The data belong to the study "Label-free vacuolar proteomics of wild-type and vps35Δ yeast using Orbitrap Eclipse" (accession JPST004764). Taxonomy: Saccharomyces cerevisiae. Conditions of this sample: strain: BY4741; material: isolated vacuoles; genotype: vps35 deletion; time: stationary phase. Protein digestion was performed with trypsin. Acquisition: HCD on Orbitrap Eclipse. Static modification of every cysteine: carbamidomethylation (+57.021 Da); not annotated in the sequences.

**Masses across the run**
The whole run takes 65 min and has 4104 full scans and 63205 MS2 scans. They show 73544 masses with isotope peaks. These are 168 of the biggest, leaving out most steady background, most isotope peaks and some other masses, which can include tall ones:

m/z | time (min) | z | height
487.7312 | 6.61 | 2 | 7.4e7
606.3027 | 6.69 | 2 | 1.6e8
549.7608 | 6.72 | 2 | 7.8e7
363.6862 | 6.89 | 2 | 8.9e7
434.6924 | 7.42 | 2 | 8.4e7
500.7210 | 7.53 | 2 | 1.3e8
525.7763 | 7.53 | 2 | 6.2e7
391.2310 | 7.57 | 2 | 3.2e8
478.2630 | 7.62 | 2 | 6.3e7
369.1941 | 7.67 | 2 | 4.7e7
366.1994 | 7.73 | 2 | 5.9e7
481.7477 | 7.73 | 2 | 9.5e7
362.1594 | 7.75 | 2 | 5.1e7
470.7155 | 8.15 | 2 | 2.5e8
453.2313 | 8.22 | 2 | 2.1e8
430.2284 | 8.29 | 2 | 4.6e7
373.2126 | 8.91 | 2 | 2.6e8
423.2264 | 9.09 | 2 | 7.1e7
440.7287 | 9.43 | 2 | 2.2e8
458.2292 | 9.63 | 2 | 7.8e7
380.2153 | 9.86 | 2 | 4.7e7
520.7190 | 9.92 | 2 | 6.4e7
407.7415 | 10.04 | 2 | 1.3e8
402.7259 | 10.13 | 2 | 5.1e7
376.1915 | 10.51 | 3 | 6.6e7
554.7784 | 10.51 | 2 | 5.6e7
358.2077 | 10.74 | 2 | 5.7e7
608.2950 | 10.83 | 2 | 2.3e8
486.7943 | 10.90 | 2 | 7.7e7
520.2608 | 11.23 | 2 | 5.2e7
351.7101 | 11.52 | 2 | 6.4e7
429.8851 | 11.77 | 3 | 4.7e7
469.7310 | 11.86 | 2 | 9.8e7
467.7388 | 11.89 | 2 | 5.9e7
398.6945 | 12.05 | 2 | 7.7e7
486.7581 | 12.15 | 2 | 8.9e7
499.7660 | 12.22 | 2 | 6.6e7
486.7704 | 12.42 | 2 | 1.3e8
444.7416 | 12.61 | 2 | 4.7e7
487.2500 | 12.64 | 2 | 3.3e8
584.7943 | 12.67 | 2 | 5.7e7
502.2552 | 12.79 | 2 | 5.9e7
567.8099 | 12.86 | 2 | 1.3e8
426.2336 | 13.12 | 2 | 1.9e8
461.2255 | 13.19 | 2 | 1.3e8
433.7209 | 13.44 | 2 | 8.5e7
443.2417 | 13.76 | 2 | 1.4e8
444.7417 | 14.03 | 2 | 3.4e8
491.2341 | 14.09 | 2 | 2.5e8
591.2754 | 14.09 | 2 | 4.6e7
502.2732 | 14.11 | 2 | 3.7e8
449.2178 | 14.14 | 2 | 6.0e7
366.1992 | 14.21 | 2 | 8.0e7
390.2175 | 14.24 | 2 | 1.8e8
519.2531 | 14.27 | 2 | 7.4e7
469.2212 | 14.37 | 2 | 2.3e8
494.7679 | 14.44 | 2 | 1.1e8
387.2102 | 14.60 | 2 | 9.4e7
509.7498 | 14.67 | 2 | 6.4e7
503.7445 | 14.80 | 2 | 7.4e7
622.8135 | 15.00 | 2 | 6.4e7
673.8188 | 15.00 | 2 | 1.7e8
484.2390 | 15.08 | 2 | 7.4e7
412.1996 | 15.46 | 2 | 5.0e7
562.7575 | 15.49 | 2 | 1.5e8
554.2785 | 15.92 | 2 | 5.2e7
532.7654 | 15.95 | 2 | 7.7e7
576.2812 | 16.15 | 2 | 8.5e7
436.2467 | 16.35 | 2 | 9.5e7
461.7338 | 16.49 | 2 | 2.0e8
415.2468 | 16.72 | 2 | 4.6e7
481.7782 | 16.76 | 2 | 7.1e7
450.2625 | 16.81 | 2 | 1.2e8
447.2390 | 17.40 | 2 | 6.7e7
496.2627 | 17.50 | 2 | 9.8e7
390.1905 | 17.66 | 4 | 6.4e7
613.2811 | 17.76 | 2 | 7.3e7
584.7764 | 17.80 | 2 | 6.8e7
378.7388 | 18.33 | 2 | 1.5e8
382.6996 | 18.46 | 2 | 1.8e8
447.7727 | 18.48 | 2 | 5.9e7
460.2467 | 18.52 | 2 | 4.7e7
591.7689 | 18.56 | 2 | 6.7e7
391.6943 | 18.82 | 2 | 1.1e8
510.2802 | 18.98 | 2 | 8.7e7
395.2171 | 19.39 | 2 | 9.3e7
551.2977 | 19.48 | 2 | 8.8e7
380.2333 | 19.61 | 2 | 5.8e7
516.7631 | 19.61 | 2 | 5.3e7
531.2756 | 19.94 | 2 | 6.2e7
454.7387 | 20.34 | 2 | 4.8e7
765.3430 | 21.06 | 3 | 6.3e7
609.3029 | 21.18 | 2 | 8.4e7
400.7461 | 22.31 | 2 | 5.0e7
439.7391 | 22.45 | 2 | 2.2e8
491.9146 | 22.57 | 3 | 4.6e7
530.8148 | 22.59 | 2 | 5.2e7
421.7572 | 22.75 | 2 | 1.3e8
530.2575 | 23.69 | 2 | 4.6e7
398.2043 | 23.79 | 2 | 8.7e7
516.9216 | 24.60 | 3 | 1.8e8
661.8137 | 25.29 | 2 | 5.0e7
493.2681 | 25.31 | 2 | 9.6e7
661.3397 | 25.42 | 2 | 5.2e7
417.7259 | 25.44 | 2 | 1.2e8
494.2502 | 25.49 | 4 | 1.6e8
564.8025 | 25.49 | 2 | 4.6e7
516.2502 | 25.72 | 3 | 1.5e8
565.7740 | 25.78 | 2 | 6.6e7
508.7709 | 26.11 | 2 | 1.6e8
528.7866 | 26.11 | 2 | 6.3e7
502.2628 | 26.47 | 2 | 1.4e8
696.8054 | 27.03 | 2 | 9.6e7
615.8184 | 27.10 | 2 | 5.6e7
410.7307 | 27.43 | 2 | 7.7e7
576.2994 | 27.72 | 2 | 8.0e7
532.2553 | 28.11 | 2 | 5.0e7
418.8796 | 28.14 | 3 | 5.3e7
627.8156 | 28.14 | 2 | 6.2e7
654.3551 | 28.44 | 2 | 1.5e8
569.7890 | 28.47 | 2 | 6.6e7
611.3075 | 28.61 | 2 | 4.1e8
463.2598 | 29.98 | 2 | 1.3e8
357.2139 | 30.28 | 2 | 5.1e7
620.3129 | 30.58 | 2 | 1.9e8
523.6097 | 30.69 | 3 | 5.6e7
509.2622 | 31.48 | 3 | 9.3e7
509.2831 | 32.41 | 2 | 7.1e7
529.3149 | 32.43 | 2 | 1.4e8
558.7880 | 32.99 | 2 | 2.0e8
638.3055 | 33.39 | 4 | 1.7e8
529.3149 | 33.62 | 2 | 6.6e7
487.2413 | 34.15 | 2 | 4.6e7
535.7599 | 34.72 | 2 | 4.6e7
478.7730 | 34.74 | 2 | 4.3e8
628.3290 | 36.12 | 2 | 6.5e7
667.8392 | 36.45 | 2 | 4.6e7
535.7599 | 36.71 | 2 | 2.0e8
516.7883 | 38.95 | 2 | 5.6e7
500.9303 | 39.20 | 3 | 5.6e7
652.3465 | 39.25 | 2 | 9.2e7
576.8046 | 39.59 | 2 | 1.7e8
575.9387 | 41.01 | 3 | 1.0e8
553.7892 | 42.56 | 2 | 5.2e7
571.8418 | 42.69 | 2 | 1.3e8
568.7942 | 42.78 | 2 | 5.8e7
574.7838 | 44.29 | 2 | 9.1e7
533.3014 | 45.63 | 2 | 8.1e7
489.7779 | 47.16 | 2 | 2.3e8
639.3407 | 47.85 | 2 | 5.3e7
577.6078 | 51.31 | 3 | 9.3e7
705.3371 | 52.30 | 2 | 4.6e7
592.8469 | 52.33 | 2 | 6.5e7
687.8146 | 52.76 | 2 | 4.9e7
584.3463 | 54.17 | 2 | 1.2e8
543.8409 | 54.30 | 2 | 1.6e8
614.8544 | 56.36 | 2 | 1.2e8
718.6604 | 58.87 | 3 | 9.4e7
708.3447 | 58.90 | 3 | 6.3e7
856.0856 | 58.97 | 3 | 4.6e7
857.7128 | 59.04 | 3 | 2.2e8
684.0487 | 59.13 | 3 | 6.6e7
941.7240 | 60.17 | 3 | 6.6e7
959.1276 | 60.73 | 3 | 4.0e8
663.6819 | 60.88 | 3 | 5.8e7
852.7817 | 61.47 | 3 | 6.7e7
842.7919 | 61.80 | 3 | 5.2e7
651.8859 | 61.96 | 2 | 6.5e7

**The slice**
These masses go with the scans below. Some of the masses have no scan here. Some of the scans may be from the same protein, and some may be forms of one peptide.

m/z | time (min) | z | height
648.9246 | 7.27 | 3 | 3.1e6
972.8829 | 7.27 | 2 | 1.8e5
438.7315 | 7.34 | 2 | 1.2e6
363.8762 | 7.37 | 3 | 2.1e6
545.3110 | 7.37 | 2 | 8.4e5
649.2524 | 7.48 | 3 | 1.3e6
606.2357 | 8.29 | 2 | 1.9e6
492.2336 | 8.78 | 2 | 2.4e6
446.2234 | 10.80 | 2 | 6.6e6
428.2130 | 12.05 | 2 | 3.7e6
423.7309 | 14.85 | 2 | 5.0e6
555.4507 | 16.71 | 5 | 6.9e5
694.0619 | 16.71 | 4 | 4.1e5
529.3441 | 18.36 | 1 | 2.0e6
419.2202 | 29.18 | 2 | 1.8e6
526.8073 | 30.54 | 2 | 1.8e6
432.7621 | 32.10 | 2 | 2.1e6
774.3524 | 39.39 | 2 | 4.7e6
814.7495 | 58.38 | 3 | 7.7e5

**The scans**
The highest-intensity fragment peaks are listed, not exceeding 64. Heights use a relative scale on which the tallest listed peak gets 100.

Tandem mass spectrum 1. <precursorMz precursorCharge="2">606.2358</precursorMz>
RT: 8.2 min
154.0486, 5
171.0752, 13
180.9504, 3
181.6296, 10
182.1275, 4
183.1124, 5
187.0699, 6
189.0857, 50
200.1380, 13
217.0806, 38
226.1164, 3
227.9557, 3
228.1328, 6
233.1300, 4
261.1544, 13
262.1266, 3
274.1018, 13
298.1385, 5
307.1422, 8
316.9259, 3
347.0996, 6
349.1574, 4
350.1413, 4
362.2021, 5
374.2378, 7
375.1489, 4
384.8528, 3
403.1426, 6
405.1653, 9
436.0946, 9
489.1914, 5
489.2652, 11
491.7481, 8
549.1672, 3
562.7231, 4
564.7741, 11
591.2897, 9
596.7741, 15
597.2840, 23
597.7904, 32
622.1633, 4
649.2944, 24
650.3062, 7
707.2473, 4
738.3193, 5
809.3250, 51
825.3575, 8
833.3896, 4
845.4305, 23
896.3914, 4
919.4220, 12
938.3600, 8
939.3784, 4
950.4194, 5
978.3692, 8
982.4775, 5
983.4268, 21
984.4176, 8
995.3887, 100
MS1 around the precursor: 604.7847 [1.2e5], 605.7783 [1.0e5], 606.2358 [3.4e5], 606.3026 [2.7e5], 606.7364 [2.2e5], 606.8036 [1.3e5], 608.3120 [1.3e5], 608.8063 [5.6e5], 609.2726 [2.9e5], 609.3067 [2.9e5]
Peptide: SEGECCDLNK
Assignment confidence: confident, 99%
Other possibilities: none in contention
From: Zinc-regulated transporter 3 (ZRT3, P34240)
Assigned peaks: 187.07 is int(EG); 189.09 is a2+; 217.08 is b2+; 261.15 is y2+; 274.10 is b3+; 347.10 is int(GEC); 374.24 is y3+; 375.15 is a4+; 403.14 is b4+; 405.17 is y6++; 436.09 is int(CCD); 489.19 is y8-H2O++; 489.27 is y4+; 562.72 is y9++; 649.29 is y5+; 809.33 is y6+; 938.36 is y7+; 978.37 is y8-NH3+; 995.39 is y8+
Probably mixed in: QVSASM(ox)GQVCK [z=2] - 228.13 is b2+; 307.14 is y2+; 591.29 is y5+; 738.32 is y6+; 825.36 is y7+; 896.39 is y8+; 983.43 is y9+

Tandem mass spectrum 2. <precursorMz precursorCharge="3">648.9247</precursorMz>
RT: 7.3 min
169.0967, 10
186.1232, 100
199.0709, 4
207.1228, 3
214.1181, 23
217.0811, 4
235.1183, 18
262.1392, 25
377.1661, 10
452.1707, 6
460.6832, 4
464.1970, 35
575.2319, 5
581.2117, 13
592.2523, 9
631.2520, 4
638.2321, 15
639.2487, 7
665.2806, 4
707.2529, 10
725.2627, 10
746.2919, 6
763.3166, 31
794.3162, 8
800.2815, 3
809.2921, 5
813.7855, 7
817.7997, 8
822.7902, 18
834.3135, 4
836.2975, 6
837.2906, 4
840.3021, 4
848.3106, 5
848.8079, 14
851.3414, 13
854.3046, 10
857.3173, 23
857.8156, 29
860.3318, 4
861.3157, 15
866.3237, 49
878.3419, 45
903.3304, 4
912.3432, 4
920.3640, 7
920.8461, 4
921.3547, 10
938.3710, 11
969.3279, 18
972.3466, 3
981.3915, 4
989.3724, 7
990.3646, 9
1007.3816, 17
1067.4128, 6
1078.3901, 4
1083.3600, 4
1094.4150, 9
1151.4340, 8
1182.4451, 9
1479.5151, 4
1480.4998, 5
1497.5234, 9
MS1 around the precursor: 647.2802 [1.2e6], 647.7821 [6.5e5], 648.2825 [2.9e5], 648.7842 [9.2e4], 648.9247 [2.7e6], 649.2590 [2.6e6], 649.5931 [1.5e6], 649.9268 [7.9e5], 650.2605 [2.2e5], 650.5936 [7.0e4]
Peptide: NVPHGCEGSEDNGQSDDK
Assignment confidence: confident, 99%
Other possibilities: none in contention
From: Zinc-regulated transporter 3 (ZRT3, P34240)
Assigned peaks: 186.12 is a2+; 199.07 is int(SE-H2O); 207.12 is int(PH-CO); 214.12 is b2+; 217.08 is int(SE); 235.12 is int(PH); 262.14 is y2+; 377.17 is y3+; 452.17 is int(PHGC); 460.68 is b9-H2O++; 464.20 is y4+; 575.23 is y5-NH3+; 581.21 is int(PHGCE); 592.25 is y5+; 631.25 is y6-H2O+; 638.23 is int(PHGCEG); 665.28 is b6+; 746.29 is y7-NH3+; 763.32 is y7+; 794.32 is b7+; 809.29 is y15-NH3++; 817.80 is y15++; 834.31 is b8-NH3+; 851.34 is b8+; 857.32 is y16-H2O++; 857.82 is y16-NH3++; 860.33 is y8-H2O+; 861.32 is y8-NH3+; 866.32 is y16++; 878.34 is y8+; 920.36 is b9-H2O+; 921.35 is b9-NH3+; 938.37 is b9+; 989.37 is y9-H2O+; 990.36 is y9-NH3+; 1007.38 is y9+; 1067.41 is b10+; 1094.42 is y10+; 1151.43 is y11+; 1182.45 is b11+; 1479.52 is y14-H2O+; 1480.50 is y14-NH3+; 1497.52 is y14+

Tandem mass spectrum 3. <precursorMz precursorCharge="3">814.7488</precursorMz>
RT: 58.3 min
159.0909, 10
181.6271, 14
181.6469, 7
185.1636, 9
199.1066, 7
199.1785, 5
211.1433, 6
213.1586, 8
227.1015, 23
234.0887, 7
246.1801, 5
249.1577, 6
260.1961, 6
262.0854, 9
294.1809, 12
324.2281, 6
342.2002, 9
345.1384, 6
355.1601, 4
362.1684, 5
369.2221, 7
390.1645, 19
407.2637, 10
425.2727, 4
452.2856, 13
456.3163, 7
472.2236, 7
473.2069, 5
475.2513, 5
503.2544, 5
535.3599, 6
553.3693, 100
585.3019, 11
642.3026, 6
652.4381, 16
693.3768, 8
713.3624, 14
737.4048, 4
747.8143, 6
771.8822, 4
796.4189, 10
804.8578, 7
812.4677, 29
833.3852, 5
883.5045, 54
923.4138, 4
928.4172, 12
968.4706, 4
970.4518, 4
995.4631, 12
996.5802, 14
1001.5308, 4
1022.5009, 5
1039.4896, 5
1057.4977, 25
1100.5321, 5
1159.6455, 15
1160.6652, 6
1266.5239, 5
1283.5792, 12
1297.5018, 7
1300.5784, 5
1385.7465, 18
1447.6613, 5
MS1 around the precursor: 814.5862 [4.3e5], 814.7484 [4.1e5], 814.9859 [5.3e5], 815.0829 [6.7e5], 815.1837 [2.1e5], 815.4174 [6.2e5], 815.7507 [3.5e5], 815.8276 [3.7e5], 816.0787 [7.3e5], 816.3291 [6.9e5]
Peptide: CTPLLQSEQPEYIACVPPVIK
Assignment confidence: confident, 99%
Other possibilities: none in contention
From: Zinc-regulated transporter 3 (ZRT3, P34240)
Assigned peaks: 185.16 is int(VI-CO); 199.11 is int(TP); 211.14 is int(PL); 213.16 is int(VI); 227.10 is int(PE); 234.09 is a2+; 260.20 is y2+; 262.09 is b2+; 294.18 is int(VPP); 324.23 is int(PLL); 345.14 is int(QSE); 355.16 is int(EQP); 390.16 is int(PEY); 407.26 is int(PPVI); 425.27 is int(TPLL); 452.29 is int(PLLQ); 456.32 is y4+; 472.22 is b4+; 553.37 is y5+; 585.30 is b5+; 652.44 is y6+; 693.38 is y12++; 713.36 is b6+; 812.47 is y7+; 883.50 is y8+; 996.58 is y9+; 1039.49 is b9-H2O+; 1057.50 is b9+; 1159.65 is y10+; 1283.58 is b11+; 1385.75 is y12+

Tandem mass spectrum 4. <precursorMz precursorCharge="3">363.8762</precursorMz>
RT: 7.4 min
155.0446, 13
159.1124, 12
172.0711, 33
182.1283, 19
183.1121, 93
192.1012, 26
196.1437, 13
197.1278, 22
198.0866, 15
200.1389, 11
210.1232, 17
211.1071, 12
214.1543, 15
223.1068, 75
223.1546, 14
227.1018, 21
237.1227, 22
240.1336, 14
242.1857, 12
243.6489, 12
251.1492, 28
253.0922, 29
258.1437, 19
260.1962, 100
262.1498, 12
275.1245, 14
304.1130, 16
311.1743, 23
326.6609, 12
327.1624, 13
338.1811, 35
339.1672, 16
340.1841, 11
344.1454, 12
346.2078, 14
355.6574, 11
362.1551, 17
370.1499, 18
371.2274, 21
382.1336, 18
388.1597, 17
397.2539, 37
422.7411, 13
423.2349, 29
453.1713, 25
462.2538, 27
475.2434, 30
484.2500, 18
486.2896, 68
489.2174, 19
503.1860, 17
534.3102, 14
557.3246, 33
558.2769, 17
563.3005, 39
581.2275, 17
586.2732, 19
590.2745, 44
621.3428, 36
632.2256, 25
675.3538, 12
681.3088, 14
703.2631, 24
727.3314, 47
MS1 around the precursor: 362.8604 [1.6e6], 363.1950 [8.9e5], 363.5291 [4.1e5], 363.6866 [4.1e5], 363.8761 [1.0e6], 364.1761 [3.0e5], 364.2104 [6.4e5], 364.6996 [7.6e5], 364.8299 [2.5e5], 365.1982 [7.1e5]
Peptide: QVQISHHLK
Assignment confidence: confident, 99%
Other possibilities: none in contention
From: Nucleoporin NUP49/NSP49 (NUP49, Q02199)
Assigned peaks: 200.14 is a2+; 210.12 is b2-H2O+; 211.11 is b2-NH3+; 242.19 is y2-H2O+; 260.20 is y2+; 311.17 is y5++; 338.18 is b3-H2O+; 339.17 is b3-NH3+; 344.15 is int(SHH-H2O); 362.16 is int(SHH); 397.25 is y3+; 422.74 is y7-H2O++; 423.23 is y7-NH3++; 534.31 is y4+; 621.34 is y5+; 675.35 is b6-H2O+

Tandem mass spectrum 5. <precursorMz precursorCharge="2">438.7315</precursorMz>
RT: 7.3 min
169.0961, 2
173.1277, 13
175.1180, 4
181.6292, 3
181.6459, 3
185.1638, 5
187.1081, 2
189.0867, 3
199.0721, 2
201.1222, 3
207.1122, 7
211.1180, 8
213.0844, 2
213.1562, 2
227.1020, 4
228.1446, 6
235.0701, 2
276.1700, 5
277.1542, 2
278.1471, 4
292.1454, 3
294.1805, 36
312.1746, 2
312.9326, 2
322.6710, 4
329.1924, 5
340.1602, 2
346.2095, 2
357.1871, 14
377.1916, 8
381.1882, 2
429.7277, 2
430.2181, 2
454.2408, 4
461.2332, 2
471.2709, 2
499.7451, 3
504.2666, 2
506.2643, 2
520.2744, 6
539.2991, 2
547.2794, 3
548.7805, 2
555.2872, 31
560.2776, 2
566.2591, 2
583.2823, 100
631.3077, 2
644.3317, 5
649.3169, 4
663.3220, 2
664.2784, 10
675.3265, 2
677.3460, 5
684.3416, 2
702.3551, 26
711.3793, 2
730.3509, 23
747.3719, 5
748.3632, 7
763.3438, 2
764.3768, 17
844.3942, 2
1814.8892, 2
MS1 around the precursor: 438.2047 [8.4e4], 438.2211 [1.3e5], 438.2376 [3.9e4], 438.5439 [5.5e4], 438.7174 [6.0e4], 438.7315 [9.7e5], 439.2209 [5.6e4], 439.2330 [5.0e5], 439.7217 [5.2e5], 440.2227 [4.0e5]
Peptide: AREPEFK
Assignment confidence: confident, 99%
Other possibilities: none in contention
From: cAMP-dependent protein kinase regulatory subunit (BCY1, P07278)
Assigned peaks: 211.12 is b2-NH3+; 227.10 is int(EP); 228.14 is b2+; 276.17 is y2-H2O+; 277.15 is y2-NH3+; 292.15 is b5++; 294.18 is y2+; 329.19 is a3+; 340.16 is b3-NH3+; 357.19 is b3+; 429.73 is p-H2O++; 430.22 is p-NH3++; 454.24 is b4+; 520.27 is y4+; 555.29 is a5+; 566.26 is b5-NH3+; 583.28 is b5+; 631.31 is y5-H2O+; 649.32 is y5+; 702.36 is a6+; 730.35 is b6+

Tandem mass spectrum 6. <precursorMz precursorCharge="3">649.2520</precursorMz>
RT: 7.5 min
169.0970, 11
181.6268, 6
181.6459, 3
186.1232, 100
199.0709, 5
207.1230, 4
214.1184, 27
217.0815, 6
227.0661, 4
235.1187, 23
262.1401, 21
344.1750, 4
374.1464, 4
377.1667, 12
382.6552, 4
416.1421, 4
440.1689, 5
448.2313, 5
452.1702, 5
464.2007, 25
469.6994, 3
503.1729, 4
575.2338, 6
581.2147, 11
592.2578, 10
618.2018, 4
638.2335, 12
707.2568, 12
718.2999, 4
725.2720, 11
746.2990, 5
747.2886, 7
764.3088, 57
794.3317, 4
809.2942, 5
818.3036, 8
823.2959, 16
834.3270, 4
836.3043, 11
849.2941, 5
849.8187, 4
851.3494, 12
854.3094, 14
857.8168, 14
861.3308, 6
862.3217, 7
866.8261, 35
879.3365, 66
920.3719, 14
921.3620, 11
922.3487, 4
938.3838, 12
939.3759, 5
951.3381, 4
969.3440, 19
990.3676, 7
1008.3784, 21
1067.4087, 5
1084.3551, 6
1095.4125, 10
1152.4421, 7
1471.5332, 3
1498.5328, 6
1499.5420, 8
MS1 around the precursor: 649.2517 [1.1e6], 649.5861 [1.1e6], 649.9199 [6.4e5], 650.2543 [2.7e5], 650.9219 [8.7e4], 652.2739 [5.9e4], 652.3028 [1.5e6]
Compared with scan 2, the neutral mass is about 0.98 Da heavier. The peaks in common include that scan's b7+, b8+, b9+, b10+, y2+, y3+, y4+ and y5+. Moved by the same mass: that scan's y7+ to 764.31, y8+ to 879.34, y9+ to 1008.38, y10+ to 1095.41, y14+ to 1498.53.
Peptide: NVPHGCEGSEDN(deam)GQSDDK
Assignment confidence: probable, 90%
Other possibilities: none in contention
From: Zinc-regulated transporter 3 (ZRT3, P34240)
Assigned peaks: 186.12 is a2+; 199.07 is int(SE-H2O); 207.12 is int(PH-CO); 214.12 is b2+; 217.08 is int(SE); 235.12 is int(PH); 262.14 is y2+; 374.15 is y7-NH3++; 377.17 is y3+; 382.66 is y7++; 416.14 is int(DN(deam)GQ); 440.17 is y8++; 448.23 is b4+; 452.17 is int(PHGC); 464.20 is y4+; 469.70 is b9++; 575.23 is y5-NH3+; 581.21 is int(PHGCE); 592.26 is y5+; 638.23 is int(PHGCEG); 746.30 is y7-H2O+; 747.29 is y7-NH3+; 764.31 is y7+; 794.33 is b7+; 809.29 is y15-H2O++; 818.30 is y15++; 834.33 is b8-NH3+; 851.35 is b8+; 857.82 is y16-H2O++; 861.33 is y8-H2O+; 862.32 is y8-NH3+; 866.83 is y16++; 879.34 is y8+; 920.37 is b9-H2O+; 921.36 is b9-NH3+; 938.38 is b9+; 990.37 is y9-H2O+; 1008.38 is y9+; 1067.41 is b10+; 1095.41 is y10+; 1152.44 is y11+; 1498.53 is y14+; 1499.54 is y14+ iso1

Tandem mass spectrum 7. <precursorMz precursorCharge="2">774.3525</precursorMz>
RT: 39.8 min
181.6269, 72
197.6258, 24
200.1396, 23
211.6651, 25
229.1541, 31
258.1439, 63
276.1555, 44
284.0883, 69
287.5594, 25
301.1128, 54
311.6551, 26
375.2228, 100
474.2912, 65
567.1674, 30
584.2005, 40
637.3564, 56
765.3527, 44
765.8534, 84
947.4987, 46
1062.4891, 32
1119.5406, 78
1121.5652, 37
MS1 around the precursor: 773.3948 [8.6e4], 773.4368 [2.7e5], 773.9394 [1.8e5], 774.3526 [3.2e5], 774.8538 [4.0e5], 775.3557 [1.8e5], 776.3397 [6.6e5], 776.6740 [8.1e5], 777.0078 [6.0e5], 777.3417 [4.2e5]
Peptide: QGDQGDYFYVVEK
Assignment confidence: confident, 99%
Other possibilities: none in contention
From: cAMP-dependent protein kinase regulatory subunit (BCY1, P07278)
Assigned peaks: 258.14 is y2-H2O+; 276.16 is y2+; 284.09 is b3-NH3+; 301.11 is b3+; 375.22 is y3+; 474.29 is y4+; 584.20 is b6-NH3+; 637.36 is y5+; 765.35 is p-H2O++; 765.85 is p-NH3++; 947.50 is y7+; 1119.54 is y9+

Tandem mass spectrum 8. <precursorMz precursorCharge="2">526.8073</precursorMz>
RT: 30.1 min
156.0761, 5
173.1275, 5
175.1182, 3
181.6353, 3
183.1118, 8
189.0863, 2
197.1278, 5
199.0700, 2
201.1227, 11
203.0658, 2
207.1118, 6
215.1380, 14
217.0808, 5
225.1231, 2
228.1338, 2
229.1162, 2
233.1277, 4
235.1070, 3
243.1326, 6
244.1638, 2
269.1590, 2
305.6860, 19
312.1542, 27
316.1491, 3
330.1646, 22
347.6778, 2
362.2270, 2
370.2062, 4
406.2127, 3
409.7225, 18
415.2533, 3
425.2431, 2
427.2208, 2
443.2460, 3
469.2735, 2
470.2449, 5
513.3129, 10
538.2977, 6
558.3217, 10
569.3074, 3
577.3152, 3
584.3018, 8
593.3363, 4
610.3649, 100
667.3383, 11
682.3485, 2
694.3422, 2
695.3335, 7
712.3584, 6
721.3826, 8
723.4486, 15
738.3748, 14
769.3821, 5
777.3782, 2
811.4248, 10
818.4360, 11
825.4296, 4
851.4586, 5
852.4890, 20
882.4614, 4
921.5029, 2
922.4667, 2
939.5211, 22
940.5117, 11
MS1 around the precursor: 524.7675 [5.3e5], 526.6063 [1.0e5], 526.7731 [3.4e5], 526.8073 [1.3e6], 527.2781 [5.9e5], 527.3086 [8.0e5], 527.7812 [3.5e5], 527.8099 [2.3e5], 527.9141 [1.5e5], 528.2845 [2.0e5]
Peptide: ISELPPQIR
Assignment confidence: confident, 99%
Other possibilities: none in contention
From: Nucleoporin NUP49/NSP49 (NUP49, Q02199)
Assigned peaks: 173.13 is a2+; 175.12 is y1+; 183.11 is b2-H2O+; 189.09 is int(SE-CO); 199.07 is int(SE-H2O); 201.12 is b2+; 215.14 is int(EL-CO); 217.08 is int(SE); 225.12 is int(EL-H2O); 243.13 is int(EL); 305.69 is y5++; 312.15 is b3-H2O+; 330.16 is b3+; 362.23 is y6++; 415.25 is a4+; 443.25 is b4+; 513.31 is y4+; 593.34 is y5-NH3+; 610.36 is y5+; 723.45 is y6+; 852.49 is y7+; 921.50 is y8-H2O+; 939.52 is y8+
Probably mixed in: FSPYSLNPK [z=2] - 235.11 is b2+; 244.16 is y2+; 558.32 is y5+; 695.33 is b6+; 721.38 is y6+; 818.44 is y7+

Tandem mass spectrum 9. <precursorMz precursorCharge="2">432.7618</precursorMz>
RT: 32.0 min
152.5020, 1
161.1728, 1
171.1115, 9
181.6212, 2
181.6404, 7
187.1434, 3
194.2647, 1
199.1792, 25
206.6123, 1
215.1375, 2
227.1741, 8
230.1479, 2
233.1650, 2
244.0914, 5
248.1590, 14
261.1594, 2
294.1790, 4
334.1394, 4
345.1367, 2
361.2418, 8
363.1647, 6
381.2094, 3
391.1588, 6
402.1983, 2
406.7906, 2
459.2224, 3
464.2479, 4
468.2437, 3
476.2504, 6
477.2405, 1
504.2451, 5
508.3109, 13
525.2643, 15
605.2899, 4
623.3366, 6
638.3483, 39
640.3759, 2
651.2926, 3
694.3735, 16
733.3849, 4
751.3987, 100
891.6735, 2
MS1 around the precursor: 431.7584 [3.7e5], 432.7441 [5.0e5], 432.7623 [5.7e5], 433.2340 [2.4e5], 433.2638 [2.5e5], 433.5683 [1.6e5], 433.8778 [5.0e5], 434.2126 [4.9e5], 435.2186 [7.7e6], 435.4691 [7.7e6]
Peptide: ILLGSSFK
Assignment confidence: confident, 99%
Other possibilities: none in contention
From: cAMP-dependent protein kinase regulatory subunit (BCY1, P07278)
Assigned peaks: 199.18 is a2+; 227.17 is b2+; 294.18 is y2+; 381.21 is y3+; 468.24 is y4+; 525.26 is y5+; 638.35 is y6+

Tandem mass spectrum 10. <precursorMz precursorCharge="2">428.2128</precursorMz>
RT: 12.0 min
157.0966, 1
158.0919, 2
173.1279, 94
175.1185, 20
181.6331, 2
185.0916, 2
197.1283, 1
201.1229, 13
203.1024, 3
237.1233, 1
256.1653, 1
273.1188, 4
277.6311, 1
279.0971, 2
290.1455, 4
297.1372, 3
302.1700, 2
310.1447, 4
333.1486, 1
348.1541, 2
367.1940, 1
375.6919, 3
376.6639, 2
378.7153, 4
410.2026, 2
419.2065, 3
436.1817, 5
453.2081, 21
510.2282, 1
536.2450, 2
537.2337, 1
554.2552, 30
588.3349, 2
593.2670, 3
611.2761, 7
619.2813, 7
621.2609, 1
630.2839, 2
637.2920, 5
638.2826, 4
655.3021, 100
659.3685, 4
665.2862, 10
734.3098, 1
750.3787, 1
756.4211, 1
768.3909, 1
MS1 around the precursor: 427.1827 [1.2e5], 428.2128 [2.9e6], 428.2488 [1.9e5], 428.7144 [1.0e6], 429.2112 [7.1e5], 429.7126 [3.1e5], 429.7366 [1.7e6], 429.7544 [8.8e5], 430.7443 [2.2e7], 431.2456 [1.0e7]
Peptide: SLTTYDR
Assignment confidence: confident, 99%
Other possibilities: none in contention
From: cAMP-dependent protein kinase regulatory subunit (BCY1, P07278)
Assigned peaks: 158.09 is y1-NH3+; 173.13 is a2+; 175.12 is y1+; 185.09 is int(TT-H2O); 201.12 is b2+; 203.10 is int(TT); 273.12 is y2-NH3+; 277.63 is y4++; 279.10 is int(YD); 290.15 is y2+; 302.17 is b3+; 375.69 is y6-H2O++; 419.21 is p-H2O++; 436.18 is y3-NH3+; 453.21 is y3+; 536.25 is y4-H2O+; 537.23 is y4-NH3+; 554.26 is y4+; 637.29 is y5-H2O+; 638.28 is y5-NH3+; 655.30 is y5+; 750.38 is y6-H2O+; 768.39 is y6+

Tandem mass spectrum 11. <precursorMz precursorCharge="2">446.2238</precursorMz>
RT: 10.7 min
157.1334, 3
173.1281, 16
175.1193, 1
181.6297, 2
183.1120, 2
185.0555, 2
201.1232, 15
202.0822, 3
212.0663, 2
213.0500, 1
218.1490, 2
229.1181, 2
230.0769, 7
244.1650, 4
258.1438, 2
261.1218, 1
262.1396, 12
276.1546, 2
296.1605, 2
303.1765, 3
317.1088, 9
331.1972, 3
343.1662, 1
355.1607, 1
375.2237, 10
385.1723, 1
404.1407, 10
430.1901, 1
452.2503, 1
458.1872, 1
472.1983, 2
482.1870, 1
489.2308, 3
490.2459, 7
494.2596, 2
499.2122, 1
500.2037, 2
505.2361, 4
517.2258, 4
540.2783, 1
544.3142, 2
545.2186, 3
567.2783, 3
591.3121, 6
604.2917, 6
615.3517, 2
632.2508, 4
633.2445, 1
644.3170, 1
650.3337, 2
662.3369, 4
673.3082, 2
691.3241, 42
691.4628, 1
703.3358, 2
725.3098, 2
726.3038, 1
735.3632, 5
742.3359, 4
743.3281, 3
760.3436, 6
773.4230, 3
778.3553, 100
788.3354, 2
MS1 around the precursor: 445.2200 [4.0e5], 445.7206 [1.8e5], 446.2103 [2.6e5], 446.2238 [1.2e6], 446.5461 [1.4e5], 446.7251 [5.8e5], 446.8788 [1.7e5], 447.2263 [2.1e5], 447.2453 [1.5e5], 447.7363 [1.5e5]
Peptide: ISSNDLDK
Assignment confidence: confident, 99%
Other possibilities: none in contention
From: Nucleoporin NUP49/NSP49 (NUP49, Q02199)
Assigned peaks: 173.13 is a2+; 183.11 is b2-H2O+; 201.12 is b2+; 202.08 is int(SN); 229.12 is int(DL); 230.08 is int(ND); 262.14 is y2+; 317.11 is int(SND); 375.22 is y3+; 385.17 is b4-NH3+; 404.14 is int(SSND); 430.19 is int(SNDL); 458.19 is int(NDLD); 489.23 is a5+; 490.25 is y4+; 499.21 is b5-H2O+; 517.23 is b5+; 604.29 is y5+; 673.31 is y6-H2O+; 691.32 is y6+; 760.34 is y7-H2O+; 778.36 is y7+

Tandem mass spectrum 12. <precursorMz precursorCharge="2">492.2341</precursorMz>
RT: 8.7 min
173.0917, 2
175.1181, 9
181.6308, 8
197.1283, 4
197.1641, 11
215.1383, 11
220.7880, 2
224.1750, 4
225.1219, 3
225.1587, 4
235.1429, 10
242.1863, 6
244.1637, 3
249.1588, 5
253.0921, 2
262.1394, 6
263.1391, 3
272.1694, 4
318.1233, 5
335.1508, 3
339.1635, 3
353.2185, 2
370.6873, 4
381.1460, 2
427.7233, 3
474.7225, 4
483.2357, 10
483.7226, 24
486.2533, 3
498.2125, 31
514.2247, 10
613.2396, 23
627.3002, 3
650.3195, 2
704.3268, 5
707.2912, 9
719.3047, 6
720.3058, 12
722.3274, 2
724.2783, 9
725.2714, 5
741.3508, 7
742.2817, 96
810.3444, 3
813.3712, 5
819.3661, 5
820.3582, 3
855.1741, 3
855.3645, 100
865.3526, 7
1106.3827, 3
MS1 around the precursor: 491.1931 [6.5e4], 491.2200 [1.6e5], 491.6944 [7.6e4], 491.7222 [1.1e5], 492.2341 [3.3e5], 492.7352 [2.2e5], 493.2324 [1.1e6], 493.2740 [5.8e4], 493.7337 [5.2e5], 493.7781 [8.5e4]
Peptide: KLEDYCR
Assignment confidence: confident, 99%
Other possibilities: none in contention
From: Nucleoporin NUP49/NSP49 (NUP49, Q02199)
Assigned peaks: 175.12 is y1+; 224.18 is b2-H2O+; 225.16 is b2-NH3+; 242.19 is b2+; 318.12 is y2-NH3+; 335.15 is y2+; 353.22 is b3-H2O+; 483.72 is p-NH3++; 486.25 is b4+; 498.21 is y3+; 613.24 is y4+; 724.28 is y5-H2O+; 742.28 is y5+; 855.36 is y6+

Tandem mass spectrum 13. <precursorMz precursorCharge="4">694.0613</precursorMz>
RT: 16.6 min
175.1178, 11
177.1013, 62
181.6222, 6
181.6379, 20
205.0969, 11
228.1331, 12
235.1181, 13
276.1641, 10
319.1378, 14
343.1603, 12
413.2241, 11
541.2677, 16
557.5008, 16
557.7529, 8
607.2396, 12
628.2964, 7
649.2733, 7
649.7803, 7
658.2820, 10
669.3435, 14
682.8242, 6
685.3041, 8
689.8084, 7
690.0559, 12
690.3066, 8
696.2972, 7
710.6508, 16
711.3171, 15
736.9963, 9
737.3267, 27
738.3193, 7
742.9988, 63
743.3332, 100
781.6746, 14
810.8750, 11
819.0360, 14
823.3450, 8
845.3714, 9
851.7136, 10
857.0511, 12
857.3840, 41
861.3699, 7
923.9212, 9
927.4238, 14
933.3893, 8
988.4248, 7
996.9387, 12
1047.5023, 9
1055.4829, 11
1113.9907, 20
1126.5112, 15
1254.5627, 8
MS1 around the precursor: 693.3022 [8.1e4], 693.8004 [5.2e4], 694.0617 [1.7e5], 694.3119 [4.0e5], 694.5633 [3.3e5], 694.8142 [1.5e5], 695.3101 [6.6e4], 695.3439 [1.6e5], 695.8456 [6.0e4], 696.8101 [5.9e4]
Peptide: GFNLDPHEQDTHQQAQEEQQHTR
Assignment confidence: confident, 99%
Other possibilities: none in contention
From: cAMP-dependent protein kinase regulatory subunit (BCY1, P07278)
Assigned peaks: 175.12 is y1+; 177.10 is a2+; 205.10 is b2+; 228.13 is int(NL); 235.12 is int(PH); 276.16 is y2+; 319.14 is b3+; 343.16 is int(NLD); 413.22 is y3+; 669.34 is y5+; 682.82 is y11-H2O++; 689.81 is p-NH3++++; 690.06 is p-NH3++++ iso1; 690.31 is p-NH3++++ iso2; 696.30 is b12++; 710.65 is y17+++; 743.00 is y18+++; 743.33 is y18+++ iso1; 810.88 is y13++; 819.04 is y20+++; 857.05 is y21+++; 927.42 is y7+; 988.42 is b17++; 996.94 is y16++; 1055.48 is y8+; 1113.99 is y18++; 1126.51 is y9+

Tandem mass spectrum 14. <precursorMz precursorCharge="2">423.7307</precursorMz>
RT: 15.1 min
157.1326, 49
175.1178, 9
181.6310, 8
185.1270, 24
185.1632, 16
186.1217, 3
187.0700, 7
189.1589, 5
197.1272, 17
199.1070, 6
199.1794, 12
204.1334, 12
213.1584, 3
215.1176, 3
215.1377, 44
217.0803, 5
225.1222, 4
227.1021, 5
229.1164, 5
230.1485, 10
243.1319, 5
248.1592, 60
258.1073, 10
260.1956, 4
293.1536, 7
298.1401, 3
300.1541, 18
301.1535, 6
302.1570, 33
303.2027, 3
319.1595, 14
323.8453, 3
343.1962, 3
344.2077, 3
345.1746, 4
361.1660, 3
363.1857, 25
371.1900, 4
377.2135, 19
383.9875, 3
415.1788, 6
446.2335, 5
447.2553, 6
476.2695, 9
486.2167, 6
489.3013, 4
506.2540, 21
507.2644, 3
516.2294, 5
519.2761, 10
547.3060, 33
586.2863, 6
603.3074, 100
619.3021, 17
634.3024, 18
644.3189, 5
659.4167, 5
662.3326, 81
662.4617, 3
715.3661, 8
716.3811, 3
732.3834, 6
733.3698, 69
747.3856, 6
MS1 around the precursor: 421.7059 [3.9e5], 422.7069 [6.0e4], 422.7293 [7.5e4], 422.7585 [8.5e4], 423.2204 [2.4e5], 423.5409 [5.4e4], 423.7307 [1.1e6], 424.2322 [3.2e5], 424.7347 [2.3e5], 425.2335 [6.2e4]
Peptide: LADALDTK
Assignment confidence: confident, 99%
Other possibilities: none in contention
From: cAMP-dependent protein kinase regulatory subunit (BCY1, P07278)
Assigned peaks: 157.13 is a2+; 185.13 is b2+; 187.07 is int(AD); 217.08 is int(DT); 229.12 is int(LD); 230.15 is y2-H2O+; 248.16 is y2+; 258.11 is int(ADA); 300.15 is b3+; 343.20 is a4+; 345.17 is y3-H2O+; 363.19 is y3+; 371.19 is b4+; 415.18 is int(DALD); 476.27 is y4+; 547.31 is y5+; 644.32 is y6-H2O+; 662.33 is y6+; 733.37 is y7+

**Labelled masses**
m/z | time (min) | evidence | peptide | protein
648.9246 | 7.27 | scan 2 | NVPHGCEGSEDNGQSDDK | ZRT3
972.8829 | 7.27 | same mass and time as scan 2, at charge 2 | NVPHGCEGSEDNGQSDDK | ZRT3
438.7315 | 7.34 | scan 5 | AREPEFK | BCY1
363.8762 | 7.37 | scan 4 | QVQISHHLK | NUP49
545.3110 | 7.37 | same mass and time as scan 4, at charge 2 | QVQISHHLK | NUP49
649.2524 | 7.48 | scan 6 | NVPHGCEGSEDN(deam)GQSDDK | ZRT3
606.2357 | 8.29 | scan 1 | SEGECCDLNK | ZRT3
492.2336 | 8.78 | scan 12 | KLEDYCR | NUP49
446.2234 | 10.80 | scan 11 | ISSNDLDK | NUP49
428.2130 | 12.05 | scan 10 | SLTTYDR | BCY1
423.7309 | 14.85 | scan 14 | LADALDTK | BCY1
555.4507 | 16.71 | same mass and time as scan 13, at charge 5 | GFNLDPHEQDTHQQAQEEQQHTR | BCY1
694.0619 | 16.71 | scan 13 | GFNLDPHEQDTHQQAQEEQQHTR | BCY1
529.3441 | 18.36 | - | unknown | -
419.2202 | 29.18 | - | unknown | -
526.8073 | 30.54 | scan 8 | ISELPPQIR | NUP49
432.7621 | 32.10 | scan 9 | ILLGSSFK | BCY1
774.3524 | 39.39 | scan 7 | QGDQGDYFYVVEK | BCY1
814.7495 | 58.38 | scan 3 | CTPLLQSEQPEYIACVPPVIK | ZRT3

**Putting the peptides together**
- Scans 1, 2, 3 and 6: 3 peptides of Zinc-regulated transporter 3 (ZRT3, P34240). These scans cover residues 188-218 and 225-242 of its 503 residues.
- Scans 4, 8, 11 and 12: 4 peptides of Nucleoporin NUP49/NSP49 (NUP49, Q02199). These scans cover residues 266-274, 287-295, 364-371 and 383-389 of its 472 residues.
- Scans 5, 7, 9, 10, 13 and 14: 6 peptides of cAMP-dependent protein kinase regulatory subunit (BCY1, P07278). These scans cover residues 49-55, 104-126, 214-226, 281-288, 305-311 and 314-321 of its 416 residues.